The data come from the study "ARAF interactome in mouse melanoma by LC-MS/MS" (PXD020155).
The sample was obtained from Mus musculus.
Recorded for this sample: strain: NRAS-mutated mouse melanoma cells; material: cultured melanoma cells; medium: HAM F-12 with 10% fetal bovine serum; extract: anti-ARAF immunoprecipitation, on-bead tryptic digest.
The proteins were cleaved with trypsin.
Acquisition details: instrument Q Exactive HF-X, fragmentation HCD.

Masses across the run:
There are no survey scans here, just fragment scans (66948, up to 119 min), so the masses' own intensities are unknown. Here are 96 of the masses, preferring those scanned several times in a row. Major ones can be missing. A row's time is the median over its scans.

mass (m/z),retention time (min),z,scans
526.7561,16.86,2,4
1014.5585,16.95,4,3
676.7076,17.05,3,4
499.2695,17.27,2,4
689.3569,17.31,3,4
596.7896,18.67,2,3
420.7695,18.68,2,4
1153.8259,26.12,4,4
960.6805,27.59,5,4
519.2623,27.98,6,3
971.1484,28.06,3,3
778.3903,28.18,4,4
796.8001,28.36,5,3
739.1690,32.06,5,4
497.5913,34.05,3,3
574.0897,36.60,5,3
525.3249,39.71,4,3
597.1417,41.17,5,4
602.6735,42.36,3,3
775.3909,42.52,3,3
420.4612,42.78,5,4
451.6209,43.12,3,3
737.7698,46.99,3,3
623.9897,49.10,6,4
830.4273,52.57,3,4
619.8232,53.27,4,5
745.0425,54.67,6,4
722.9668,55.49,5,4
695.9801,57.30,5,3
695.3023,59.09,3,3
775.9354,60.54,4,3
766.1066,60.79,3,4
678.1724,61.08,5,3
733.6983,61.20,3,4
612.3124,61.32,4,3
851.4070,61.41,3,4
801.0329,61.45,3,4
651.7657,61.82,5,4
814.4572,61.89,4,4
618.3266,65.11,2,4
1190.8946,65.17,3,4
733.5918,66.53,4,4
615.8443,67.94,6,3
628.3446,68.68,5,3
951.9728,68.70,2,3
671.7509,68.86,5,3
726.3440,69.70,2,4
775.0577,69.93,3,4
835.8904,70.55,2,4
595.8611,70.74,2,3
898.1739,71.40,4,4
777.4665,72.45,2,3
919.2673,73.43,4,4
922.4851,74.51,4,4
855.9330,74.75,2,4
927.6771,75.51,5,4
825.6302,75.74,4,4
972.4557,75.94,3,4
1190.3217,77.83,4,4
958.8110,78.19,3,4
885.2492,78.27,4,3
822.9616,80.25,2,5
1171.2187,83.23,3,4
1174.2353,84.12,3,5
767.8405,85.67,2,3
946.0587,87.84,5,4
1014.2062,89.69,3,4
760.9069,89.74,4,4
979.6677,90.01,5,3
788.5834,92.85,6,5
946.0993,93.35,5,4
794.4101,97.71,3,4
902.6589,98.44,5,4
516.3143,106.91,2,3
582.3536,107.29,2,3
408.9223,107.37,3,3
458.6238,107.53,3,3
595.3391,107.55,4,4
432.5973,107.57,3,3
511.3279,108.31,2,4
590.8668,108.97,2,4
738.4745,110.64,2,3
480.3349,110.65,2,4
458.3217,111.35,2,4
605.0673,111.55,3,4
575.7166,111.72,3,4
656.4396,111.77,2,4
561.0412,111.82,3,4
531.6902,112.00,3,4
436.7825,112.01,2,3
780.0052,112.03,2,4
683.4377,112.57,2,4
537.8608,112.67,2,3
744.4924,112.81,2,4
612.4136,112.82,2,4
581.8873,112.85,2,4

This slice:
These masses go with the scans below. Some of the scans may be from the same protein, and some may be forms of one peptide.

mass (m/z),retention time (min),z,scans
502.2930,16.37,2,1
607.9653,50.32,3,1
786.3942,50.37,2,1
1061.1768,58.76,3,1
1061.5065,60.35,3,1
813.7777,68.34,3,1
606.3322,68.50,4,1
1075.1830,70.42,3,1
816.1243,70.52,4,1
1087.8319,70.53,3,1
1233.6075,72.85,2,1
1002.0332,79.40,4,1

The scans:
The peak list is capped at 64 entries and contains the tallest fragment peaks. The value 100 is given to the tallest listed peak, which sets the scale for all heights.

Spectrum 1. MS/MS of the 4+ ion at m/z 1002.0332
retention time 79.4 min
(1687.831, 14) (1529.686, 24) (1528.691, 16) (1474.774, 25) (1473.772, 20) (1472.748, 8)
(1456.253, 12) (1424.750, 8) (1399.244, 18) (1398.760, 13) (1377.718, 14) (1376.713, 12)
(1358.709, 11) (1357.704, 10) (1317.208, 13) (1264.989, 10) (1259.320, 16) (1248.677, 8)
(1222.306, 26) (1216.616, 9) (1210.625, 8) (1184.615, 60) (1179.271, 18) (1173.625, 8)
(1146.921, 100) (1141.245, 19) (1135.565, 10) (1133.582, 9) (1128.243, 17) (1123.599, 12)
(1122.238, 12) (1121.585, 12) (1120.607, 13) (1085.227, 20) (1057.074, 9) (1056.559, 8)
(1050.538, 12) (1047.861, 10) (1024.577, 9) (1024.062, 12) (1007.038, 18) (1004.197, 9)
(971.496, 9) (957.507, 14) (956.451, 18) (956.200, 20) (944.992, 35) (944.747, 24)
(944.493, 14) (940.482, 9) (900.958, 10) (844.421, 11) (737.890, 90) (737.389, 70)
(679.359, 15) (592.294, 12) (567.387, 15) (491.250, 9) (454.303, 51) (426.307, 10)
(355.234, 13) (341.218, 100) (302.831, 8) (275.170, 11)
Explained peaks: 275.170 [y2 +QK], 491.250 [y4 +SE], 592.294 [y5 +T], 1123.599 [y9], 1357.704 [y11 +SF], 679.359 [y11^2+], 1472.748 [y12 +D], 1687.831 [y14 +SQ], 844.421 [y14^2+], 900.958 [y15^2+ +L], 957.507 [y16^2+ +I], 1007.038 [y17^2+ +V], 1056.559 [y18^2+ +V], 1120.607 [y19^2+ +Q], 1248.677 [y21^2+ +QK], 1317.208 [y22^2+ +H], 1398.760 [y23^2+ +Y], 1456.253 [y24^2+ +D], 1004.197 [y25^3+ +V], 1085.227 [y27^3+ +NE], 1146.921 [y29^3+ +GQ], 1184.615 [y30^3+ +L], 1222.306 [y31^3+ +L], 1264.989 [y32^3+ +Q], 341.218 [b3 +IVQ], 454.303 [b4 +L], 567.387 [b5 +L], 426.307 [a4], 355.234 [internal QLL], 1358.709 [y11 isotope]
Potential peptides:
* IVQLLGQNEVDYHQKQVVILSQDSFYRVLTSEQK - 99%
From: Uridine-cytidine kinase 2 (Uck2, Q99PM9)

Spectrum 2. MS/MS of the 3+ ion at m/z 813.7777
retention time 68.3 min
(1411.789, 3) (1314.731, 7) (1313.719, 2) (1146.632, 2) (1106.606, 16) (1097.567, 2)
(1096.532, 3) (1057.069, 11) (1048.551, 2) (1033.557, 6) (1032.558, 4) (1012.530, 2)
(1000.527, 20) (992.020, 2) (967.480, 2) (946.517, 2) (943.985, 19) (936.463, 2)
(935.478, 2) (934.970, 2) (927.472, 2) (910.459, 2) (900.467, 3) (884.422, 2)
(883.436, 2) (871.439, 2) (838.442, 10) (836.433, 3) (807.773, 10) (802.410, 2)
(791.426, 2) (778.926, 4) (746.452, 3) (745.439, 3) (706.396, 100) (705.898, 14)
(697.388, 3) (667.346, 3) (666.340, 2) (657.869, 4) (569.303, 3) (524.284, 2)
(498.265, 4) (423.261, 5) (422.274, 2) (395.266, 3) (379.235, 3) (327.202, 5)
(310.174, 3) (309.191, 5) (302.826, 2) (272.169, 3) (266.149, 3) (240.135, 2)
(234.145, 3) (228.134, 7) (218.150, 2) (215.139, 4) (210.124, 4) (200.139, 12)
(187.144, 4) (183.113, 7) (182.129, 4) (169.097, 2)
Explained peaks: 218.150 [y2 +AK], 791.426 [y7], 778.926 [y13^2+], 836.433 [y14^2+ +D], 900.467 [y15^2+ +Q], 943.985 [y16^2+ +S], 1000.527 [y17^2+ +L], 1057.069 [y18^2+ +I], 1106.606 [y19^2+ +V], 228.134 [b2 +QV], 327.202 [b3 +V], 934.970 [y16-H2O^2+], 935.478 [y16-NH3^2+], 992.020 [y17-NH3^2+], 1048.551 [y18-NH3^2+], 210.124 [b2-H2O], 309.191 [b3-H2O], 310.174 [b3-NH3], 422.274 [b4-H2O], 423.261 [b4-NH3], 200.139 [a2], 807.773 [precursor-H2O^3+]
Potential peptides:
* QVVILSQDSFYRVLTSEQKAK - 90%
From: Uridine-cytidine kinase 2 (Uck2, Q99PM9)

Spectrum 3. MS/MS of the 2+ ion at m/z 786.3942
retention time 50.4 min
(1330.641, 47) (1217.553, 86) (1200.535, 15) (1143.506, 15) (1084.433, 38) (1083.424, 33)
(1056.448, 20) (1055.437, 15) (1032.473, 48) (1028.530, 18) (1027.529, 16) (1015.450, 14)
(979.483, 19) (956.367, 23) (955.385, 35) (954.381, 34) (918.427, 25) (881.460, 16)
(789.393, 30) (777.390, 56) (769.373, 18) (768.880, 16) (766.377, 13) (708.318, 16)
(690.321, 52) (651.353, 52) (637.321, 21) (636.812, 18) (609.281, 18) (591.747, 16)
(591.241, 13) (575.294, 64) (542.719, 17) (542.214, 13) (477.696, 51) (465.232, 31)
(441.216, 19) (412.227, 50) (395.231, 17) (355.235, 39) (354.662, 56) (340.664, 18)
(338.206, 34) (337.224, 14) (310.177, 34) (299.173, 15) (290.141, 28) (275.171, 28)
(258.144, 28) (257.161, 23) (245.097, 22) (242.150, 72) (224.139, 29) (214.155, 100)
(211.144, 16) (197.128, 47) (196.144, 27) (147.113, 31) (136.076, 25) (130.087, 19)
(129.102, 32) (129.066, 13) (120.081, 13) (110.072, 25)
Explained peaks: 147.113 [y1 +K], 275.171 [y2 +Q], 412.227 [y3 +H], 575.294 [y4 +Y], 690.321 [y5 +D], 789.393 [y6 +V], 918.427 [y7 +E], 1032.473 [y8 +N], 1217.553 [y10 +GQ], 609.281 [y10^2+], 1330.641 [y11 +L], 242.150 [b2 +QL], 355.235 [b3 +L], 129.102 [y1-H2O], 130.087 [y1-NH3], 257.161 [y2-H2O], 258.144 [y2-NH3], 1015.450 [y8-NH3], 1143.506 [y9-NH3], 1200.535 [y10-NH3], 224.139 [b2-H2O], 337.224 [b3-H2O], 338.206 [b3-NH3], 395.231 [b4-NH3], 766.377 [b7-NH3], 979.483 [b9-H2O], 214.155 [a2], 777.390 [precursor-H2O^2+], 299.173 [internal LGQ], 110.072 [immonium H], 136.076 [immonium Y]
Potential peptides:
* QLLGQNEVDYHQK - 99%
From: Uridine-cytidine kinase 2 (Uck2, Q99PM9)

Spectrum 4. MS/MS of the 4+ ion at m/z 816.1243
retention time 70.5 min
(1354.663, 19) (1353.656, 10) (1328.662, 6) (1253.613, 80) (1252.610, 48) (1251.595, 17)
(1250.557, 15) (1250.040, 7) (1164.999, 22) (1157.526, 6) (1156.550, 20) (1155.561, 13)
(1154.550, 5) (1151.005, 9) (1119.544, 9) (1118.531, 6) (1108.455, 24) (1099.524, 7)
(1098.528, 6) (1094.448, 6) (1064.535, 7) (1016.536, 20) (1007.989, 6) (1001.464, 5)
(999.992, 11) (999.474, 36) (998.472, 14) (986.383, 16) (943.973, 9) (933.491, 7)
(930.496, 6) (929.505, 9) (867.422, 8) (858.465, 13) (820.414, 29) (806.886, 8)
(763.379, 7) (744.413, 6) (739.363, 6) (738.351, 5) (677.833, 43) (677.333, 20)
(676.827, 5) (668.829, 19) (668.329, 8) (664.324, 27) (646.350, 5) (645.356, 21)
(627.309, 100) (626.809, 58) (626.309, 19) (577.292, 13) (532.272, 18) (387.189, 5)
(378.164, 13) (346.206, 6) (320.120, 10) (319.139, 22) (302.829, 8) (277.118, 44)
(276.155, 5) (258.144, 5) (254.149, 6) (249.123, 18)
Explained peaks: 577.292 [y7], 664.324 [y8 +S], 763.379 [y9 +V], 820.414 [y10 +G], 933.491 [y11 +I], 986.383 [b18^2+], 1108.455 [b20^2+ +PF], 1164.999 [b21^2+ +L], 1250.040 [b23^2+ +IG]
Potential peptides:
* AGDS(ph)EQTLQNHQQPNGGEPFLIGVSGGTASGK - 30%
* AGDSEQT(ph)LQNHQQPNGGEPFLIGVSGGTASGK - 25%
* anything else - 45%
From: Uridine-cytidine kinase 2 (Uck2, Q99PM9), if the peptide is right

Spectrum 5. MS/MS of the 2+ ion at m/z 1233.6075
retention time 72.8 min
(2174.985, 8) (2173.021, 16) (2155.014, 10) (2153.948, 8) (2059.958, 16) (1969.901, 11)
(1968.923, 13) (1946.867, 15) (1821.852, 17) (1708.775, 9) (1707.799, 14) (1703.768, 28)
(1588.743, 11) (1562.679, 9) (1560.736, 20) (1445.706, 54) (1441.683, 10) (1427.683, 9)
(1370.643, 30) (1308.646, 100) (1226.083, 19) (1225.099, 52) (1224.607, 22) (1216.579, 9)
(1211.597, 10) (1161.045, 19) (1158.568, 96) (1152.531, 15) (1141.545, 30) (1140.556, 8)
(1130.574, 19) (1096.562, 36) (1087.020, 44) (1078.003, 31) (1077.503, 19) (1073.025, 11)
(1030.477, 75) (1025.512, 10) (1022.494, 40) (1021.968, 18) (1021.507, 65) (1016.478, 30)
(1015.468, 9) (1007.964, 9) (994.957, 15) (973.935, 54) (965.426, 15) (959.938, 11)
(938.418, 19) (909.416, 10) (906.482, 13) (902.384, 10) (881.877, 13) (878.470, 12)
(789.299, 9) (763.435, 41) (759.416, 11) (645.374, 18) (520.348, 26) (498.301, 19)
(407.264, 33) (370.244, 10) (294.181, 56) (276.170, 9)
Explained peaks: 294.181 [y2 +FK], 407.264 [y3 +I], 520.348 [y4 +L], 763.435 [y6 +NE], 878.470 [y7 +D], 1096.562 [y9 +AF], 1211.597 [y10 +D], 1308.646 [y11 +P], 1445.706 [y12 +H], 1560.736 [y13 +D], 1707.799 [y14 +F], 1821.852 [y15 +N], 1968.923 [y16 +F], 1077.503 [y18^2+ +GQ], 1141.545 [y19^2+ +K], 370.244 [b4], 498.301 [b5 +Q], 645.374 [b6 +F], 759.416 [b7 +N], 906.482 [b8 +F], 1021.507 [b9 +D], 1158.568 [b10 +H], 1370.643 [b12 +PD], 1441.683 [b13 +A], 1588.743 [b14 +F], 1703.768 [b15 +D], 909.416 [b16^2+ +N], 1946.867 [b17 +E], 973.935 [b17^2+], 2059.958 [b18 +L], 1030.477 [b18^2+], 2173.021 [b19 +I], 1087.020 [b19^2+], 276.170 [y2-H2O], 1427.683 [y12-H2O], 1140.556 [b10-H2O], 965.426 [b17-NH3^2+], 1021.968 [b18-NH3^2+], 2155.014 [b19-H2O], 1078.003 [b19-H2O^2+], 1130.574 [a10], 1224.607 [precursor-H2O^2+], 1225.099 [precursor-NH3^2+]
Potential peptides:
* ALKGQFNFDHPDAFDNELIFK - 99%
From: Uridine-cytidine kinase 2 (Uck2, Q99PM9)

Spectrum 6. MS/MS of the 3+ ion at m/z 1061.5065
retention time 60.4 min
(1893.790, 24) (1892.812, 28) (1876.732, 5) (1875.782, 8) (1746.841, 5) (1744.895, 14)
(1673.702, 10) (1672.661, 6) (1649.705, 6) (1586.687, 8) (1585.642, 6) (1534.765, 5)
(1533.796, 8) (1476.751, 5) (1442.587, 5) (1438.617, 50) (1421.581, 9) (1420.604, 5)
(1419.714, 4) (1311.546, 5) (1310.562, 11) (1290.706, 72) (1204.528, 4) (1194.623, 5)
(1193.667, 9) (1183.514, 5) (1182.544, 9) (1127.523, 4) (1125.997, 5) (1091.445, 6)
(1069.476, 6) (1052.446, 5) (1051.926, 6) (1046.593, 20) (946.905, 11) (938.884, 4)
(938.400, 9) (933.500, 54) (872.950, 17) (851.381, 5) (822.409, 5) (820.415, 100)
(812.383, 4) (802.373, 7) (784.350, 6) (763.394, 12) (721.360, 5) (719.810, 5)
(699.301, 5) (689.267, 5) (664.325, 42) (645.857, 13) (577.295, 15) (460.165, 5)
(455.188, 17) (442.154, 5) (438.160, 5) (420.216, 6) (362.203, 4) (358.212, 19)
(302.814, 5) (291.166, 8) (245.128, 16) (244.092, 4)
Explained peaks: 291.166 [y3 +SGK], 362.203 [y4 +A], 577.295 [y7 +GGT], 664.325 [y8 +S], 763.394 [y9 +V], 820.415 [y10 +G], 933.500 [y11 +I], 1046.593 [y12 +L], 1193.667 [y13 +F], 1290.706 [y14 +P], 645.857 [y14^2+], 1476.751 [y16 +GE], 1533.796 [y17 +G], 1744.895 [y19 +PN], 872.950 [y19^2+], 244.092 [b3 +AGD], 460.165 [b5 +SE], 689.267 [b7 +QT], 1310.562 [b12], 1438.617 [b13 +Q], 719.810 [b13^2+], 1649.705 [b15 +PN], 1892.812 [b18 +GGE], 946.905 [b18^2+], 442.154 [b5-H2O], 784.350 [b8-H2O], 1420.604 [b13-H2O], 1421.581 [b13-NH3], 1875.782 [b18-NH3], 938.400 [b18-NH3^2+], 245.128 [internal PF], 358.212 [internal PFL], 455.188 [internal PNGGE]
Potential peptides:
* AGDSEQTLQN(deam)HQQPNGGEPFLIGVSGGTASGK - 65%
* AGDSEQTLQ(deam)NHQQPNGGEPFLIGVSGGTASGK - 15%
* AGDSEQTLQNHQ(deam)QPNGGEPFLIGVSGGTASGK - 10%
From: Uridine-cytidine kinase 2 (Uck2, Q99PM9)

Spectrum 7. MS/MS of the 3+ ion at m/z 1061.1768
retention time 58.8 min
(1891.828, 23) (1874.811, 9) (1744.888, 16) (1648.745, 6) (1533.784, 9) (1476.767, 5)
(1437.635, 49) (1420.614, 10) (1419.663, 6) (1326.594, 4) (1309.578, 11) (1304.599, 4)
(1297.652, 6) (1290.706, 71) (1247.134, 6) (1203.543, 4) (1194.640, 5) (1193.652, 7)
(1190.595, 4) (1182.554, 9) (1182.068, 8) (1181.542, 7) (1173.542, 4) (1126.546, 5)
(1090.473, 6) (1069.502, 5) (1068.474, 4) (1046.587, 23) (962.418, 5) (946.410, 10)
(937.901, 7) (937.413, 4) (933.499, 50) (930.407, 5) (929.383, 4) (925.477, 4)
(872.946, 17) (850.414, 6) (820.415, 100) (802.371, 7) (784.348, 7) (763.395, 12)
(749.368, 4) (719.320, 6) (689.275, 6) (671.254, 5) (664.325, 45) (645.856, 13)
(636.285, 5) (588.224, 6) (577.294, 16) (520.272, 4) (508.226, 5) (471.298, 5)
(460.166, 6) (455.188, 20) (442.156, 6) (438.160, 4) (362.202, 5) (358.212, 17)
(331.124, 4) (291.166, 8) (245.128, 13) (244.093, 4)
Explained peaks: 291.166 [y3 +SGK], 362.202 [y4 +A], 520.272 [y6 +GT], 577.294 [y7 +G], 664.325 [y8 +S], 763.395 [y9 +V], 820.415 [y10 +G], 933.499 [y11 +I], 1046.587 [y12 +L], 1193.652 [y13 +F], 1290.706 [y14 +P], 645.856 [y14^2+], 1476.767 [y16 +GE], 1533.784 [y17 +G], 1744.888 [y19 +PN], 872.946 [y19^2+], 1126.546 [y23^2+], 1190.595 [y24^2+ +Q], 1247.134 [y25^2+ +L], 1297.652 [y26^2+ +T], 244.093 [b3 +AGD], 331.124 [b4 +S], 460.166 [b5 +E], 588.224 [b6 +Q], 689.275 [b7 +T], 930.407 [b9 +LQ], 1309.578 [b12 +NHQ], 1437.635 [b13 +Q], 719.320 [b13^2+], 1648.745 [b15 +PN], 1891.828 [b18 +GGE], 946.410 [b18^2+], 1068.474 [b20^2+ +PF], 1182.068 [y24-NH3^2+], 442.156 [b5-H2O], 784.348 [b8-H2O], 1420.614 [b13-NH3], 937.413 [b18-H2O^2+], 937.901 [b18-NH3^2+], 245.128 [internal PF], 358.212 [internal PFL], 455.188 [internal PNGGE], 471.298 [internal PFLI], 508.226 [internal QNHQ]
Potential peptides:
* AGDSEQTLQNHQQPNGGEPFLIGVSGGTASGK - 99%
From: Uridine-cytidine kinase 2 (Uck2, Q99PM9)

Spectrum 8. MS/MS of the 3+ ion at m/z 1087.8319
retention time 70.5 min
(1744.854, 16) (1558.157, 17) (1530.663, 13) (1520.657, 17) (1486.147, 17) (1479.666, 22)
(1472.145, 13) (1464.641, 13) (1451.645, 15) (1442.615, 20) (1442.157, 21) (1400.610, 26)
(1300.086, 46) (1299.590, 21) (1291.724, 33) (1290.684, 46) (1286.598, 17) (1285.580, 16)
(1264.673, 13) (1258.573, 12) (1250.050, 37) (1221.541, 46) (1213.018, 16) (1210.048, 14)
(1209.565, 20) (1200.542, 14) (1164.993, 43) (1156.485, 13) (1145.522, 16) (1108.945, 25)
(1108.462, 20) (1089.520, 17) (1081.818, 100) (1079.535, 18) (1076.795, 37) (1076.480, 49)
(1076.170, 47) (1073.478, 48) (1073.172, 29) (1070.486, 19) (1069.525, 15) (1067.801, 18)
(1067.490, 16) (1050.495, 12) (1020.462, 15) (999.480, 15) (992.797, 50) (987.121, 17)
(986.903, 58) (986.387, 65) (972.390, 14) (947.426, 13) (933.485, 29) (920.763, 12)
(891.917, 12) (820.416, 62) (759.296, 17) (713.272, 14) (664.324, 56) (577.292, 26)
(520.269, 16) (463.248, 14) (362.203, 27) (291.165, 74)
Explained peaks: 291.165 [y3 +SGK], 362.203 [y4 +A], 463.248 [y5 +T], 520.269 [y6 +G], 577.292 [y7 +G], 664.324 [y8 +S], 820.416 [y10 +GV], 933.485 [y11 +I], 1290.684 [y14 +PFL], 1744.854 [y19], 1069.525 [y22^2+ +HQQ], 759.296 [b13^2+], 986.387 [b18^2+], 1108.462 [b20^2+ +PF], 1164.993 [b21^2+ +L], 1221.541 [b22^2+ +I], 1250.050 [b23^2+ +G], 1299.590 [b24^2+ +V], 1486.147 [b29^2+], 1156.485 [b21-NH3^2+], 1213.018 [b22-NH3^2+], 1442.157 [b28-NH3^2+], 1520.657 [b30-H2O^2+], 1081.818 [precursor-H2O^3+], 1300.086 [b24^2+ isotope]
Potential peptides:
* AGDSEQT(ph)LQNHQQPNGGEPFLIGVSGGTASGK - 45%
* AGDS(ph)EQTLQNHQQPNGGEPFLIGVSGGTASGK - 35%
* anything else - 20%
From: Uridine-cytidine kinase 2 (Uck2, Q99PM9), if the peptide is right

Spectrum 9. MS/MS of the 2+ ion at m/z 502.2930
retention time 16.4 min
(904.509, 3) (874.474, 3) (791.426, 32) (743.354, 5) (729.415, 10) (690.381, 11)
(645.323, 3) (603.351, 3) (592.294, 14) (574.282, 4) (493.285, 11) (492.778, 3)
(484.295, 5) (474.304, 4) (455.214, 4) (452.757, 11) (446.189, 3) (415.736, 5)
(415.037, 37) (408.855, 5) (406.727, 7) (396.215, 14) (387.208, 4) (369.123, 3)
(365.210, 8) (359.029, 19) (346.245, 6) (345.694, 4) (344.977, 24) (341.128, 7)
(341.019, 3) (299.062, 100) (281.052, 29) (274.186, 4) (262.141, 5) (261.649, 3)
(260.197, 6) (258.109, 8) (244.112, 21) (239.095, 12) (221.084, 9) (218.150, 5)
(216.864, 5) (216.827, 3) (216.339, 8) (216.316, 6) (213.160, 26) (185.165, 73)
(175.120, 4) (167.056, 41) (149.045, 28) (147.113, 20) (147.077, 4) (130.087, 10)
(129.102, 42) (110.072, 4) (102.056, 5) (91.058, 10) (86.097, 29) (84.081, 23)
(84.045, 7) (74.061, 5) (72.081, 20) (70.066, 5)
Explained peaks: 147.113 [y1 +K], 218.150 [y2 +A], 346.245 [y3 +K], 474.304 [y4 +Q], 603.351 [y5 +E], 690.381 [y6 +S], 345.694 [y6^2+], 791.426 [y7 +T], 396.215 [y7^2+], 904.509 [y8 +L], 452.757 [y8^2+], 213.160 [b2 +VL], 129.102 [y1-H2O], 130.087 [y1-NH3], 387.208 [y7-H2O^2+], 185.165 [a2], 493.285 [precursor-H2O^2+], 446.189 [internal TSEQ], 72.081 [immonium V], 74.061 [immonium T], 84.045 [immonium E-H2O], 84.081 [immonium K-NH3], 86.097 [immonium L/I], 102.056 [immonium E]
Potential peptides:
* VLTSEQKAK - 99%
From: Uridine-cytidine kinase 2 (Uck2, Q99PM9)

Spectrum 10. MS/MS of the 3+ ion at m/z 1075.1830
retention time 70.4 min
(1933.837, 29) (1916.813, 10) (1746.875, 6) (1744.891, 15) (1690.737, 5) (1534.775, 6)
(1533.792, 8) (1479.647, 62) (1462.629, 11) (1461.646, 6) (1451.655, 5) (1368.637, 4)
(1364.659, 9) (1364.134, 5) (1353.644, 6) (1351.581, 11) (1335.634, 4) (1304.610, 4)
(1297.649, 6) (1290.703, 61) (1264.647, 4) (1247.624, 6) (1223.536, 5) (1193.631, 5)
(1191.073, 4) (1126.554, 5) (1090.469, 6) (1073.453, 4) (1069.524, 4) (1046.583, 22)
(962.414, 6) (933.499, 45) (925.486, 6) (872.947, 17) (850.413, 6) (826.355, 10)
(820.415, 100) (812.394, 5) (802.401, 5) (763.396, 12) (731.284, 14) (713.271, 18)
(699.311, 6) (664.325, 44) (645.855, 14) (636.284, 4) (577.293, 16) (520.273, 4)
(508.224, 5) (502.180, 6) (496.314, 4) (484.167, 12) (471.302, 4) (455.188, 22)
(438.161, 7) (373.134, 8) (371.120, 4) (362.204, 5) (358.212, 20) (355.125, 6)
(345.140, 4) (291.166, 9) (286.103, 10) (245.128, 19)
Relative to scan 7, this peptide measures about 42.02 Da heavier. Recurring here: that scan's y12, y14, y14^2+, y17, y19, y19^2+, y23^2+ and y26^2+. Moved by the same mass: that scan's b3 to 286.103, b4 to 373.134, b5 to 502.180, b7 to 731.284, b12 to 1351.581.
Explained peaks: 291.166 [y3 +SGK], 362.204 [y4 +A], 520.273 [y6 +GT], 577.293 [y7 +G], 664.325 [y8 +S], 763.396 [y9 +V], 820.415 [y10 +G], 933.499 [y11 +I], 1046.583 [y12 +L], 1290.703 [y14 +PF], 645.855 [y14^2+], 1533.792 [y17 +GGE], 1744.891 [y19 +PN], 872.947 [y19^2+], 1069.524 [y22^2+ +HQQ], 1126.554 [y23^2+ +N], 1297.649 [y26^2+ +TLQ], 286.103 [b3 +(ac)-AGD], 373.134 [b4 +S], 502.180 [b5 +E], 731.284 [b7 +QT], 1223.536 [b11], 1351.581 [b12 +Q], 1479.647 [b13 +Q], 1690.737 [b15 +PN], 1933.837 [b18 +GGE], 802.401 [y10-H2O], 355.125 [b4-H2O], 484.167 [b5-H2O], 713.271 [b7-H2O], 826.355 [b8-H2O], 1461.646 [b13-H2O], 1462.629 [b13-NH3], 1916.813 [b18-NH3], 345.140 [a4], 1451.655 [a13], 245.128 [internal PF], 358.212 [internal PFL], 455.188 [internal PNGGE], 508.224 [internal QNHQ]
Potential peptides:
* (ac)-AGDSEQTLQNHQQPNGGEPFLIGVSGGTASGK - 99%
From: Uridine-cytidine kinase 2 (Uck2, Q99PM9)

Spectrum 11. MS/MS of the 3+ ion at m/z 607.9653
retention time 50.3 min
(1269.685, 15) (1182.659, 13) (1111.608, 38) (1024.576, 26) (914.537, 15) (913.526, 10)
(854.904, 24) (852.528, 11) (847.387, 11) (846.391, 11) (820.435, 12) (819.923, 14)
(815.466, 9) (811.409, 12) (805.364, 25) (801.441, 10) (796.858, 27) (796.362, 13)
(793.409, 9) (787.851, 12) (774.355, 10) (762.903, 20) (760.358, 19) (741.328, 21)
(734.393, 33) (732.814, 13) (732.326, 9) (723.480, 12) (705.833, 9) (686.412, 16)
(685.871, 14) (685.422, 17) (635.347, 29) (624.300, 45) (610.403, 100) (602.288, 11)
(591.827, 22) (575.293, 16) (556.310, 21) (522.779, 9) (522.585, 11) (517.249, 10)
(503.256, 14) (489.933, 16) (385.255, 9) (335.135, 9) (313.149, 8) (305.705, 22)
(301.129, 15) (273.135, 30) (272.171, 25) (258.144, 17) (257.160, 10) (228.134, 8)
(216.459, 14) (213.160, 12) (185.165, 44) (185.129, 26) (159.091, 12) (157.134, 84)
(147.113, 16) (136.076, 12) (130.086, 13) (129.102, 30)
Explained peaks: 147.113 [y1 +K], 575.293 [y4 +YHQ], 741.328 [y12^2+], 805.364 [y13^2+ +Q], 854.904 [y14^2+ +V], 213.160 [b2 +IV], 774.355 [b13^2+], 129.102 [y1-H2O], 130.086 [y1-NH3], 257.160 [y2-H2O], 258.144 [y2-NH3], 732.326 [y12-H2O^2+], 732.814 [y12-NH3^2+], 796.362 [y13-H2O^2+], 796.858 [y13-NH3^2+], 846.391 [y14-NH3^2+], 185.165 [a2], 602.288 [precursor-NH3^3+], 136.076 [immonium Y]
Potential peptides:
* IVQLLGQNEVDYHQK with a calcium ion in place of two protons (+37.947 Da); the site is not settled - 40%
* anything else - 60%
From: Uridine-cytidine kinase 2 (Uck2, Q99PM9), if the peptide is right

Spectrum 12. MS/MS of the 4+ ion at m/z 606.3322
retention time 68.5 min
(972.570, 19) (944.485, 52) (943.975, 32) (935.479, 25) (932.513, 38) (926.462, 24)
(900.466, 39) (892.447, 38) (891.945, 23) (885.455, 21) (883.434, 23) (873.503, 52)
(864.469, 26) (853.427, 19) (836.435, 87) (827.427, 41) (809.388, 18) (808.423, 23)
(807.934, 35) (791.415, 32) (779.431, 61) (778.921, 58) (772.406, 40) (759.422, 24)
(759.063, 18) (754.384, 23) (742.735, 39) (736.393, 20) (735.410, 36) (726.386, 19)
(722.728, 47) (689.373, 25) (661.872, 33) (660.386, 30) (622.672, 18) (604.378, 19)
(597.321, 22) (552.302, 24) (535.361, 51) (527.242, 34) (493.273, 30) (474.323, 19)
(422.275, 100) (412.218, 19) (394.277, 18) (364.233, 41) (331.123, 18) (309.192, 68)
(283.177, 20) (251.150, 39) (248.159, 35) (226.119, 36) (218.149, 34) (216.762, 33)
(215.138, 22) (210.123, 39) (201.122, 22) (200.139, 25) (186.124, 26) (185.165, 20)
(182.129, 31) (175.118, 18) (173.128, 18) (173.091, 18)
Compared with scan 2, this peptide measures about 17.01 Da lighter. The peaks in common include scan 2's y2, y7, y13^2+, y14^2+, y15^2+ and y16^2+.
Explained peaks: 218.149 [y2 +AK], 791.415 [y7], 661.872 [y11^2+], 735.410 [y12^2+ +F], 778.921 [y13^2+ +S], 836.435 [y14^2+ +D], 900.466 [y15^2+ +Q], 943.975 [y16^2+ +S], 200.139 [y2-H2O], 201.122 [y2-NH3], 827.427 [y14-H2O^2+], 891.945 [y15-NH3^2+], 935.479 [b9-H2O], 807.934 [b14-NH3^2+], 331.123 [internal SQD], 892.447 [y15-NH3^2+ isotope], 944.485 [y16^2+ isotope]
Potential peptides:
* (pyro)-QVVILSQDSFYRVLTSEQKAK - 90%
From: Uridine-cytidine kinase 2 (Uck2, Q99PM9)

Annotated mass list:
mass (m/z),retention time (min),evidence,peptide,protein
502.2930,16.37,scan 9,VLTSEQKAK,Uck2
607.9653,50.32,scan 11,IVQLLGQNEVDYHQK with a calcium ion in place of two protons (+37.947 Da) (unlocalised) (only a guess),"Uck2, if the peptide is right"
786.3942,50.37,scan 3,QLLGQNEVDYHQK,Uck2
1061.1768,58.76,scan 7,AGDSEQTLQNHQQPNGGEPFLIGVSGGTASGK,Uck2
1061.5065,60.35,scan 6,AGDSEQTLQN(deam)HQQPNGGEPFLIGVSGGTASGK (site uncertain),Uck2
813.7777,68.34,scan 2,QVVILSQDSFYRVLTSEQKAK,Uck2
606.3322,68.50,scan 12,(pyro)-QVVILSQDSFYRVLTSEQKAK,Uck2
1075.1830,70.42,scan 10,(ac)-AGDSEQTLQNHQQPNGGEPFLIGVSGGTASGK,Uck2
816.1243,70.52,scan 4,AGDS(ph)EQTLQNHQQPNGGEPFLIGVSGGTASGK (only a guess),"Uck2, if the peptide is right"
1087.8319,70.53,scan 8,AGDSEQT(ph)LQNHQQPNGGEPFLIGVSGGTASGK (only a guess),"Uck2, if the peptide is right"
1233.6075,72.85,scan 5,ALKGQFNFDHPDAFDNELIFK,Uck2
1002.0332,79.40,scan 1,IVQLLGQNEVDYHQKQVVILSQDSFYRVLTSEQK,Uck2

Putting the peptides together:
- Scans 1, 2, 3, 5, 6, 7, 9, 10 and 12: 6 peptides of Uridine-cytidine kinase 2 (Uck2, Q99PM9). These scans cover residues 2-33 and 40-96 of its 261 residues. Scans 4, 8 and 11 may belong here too.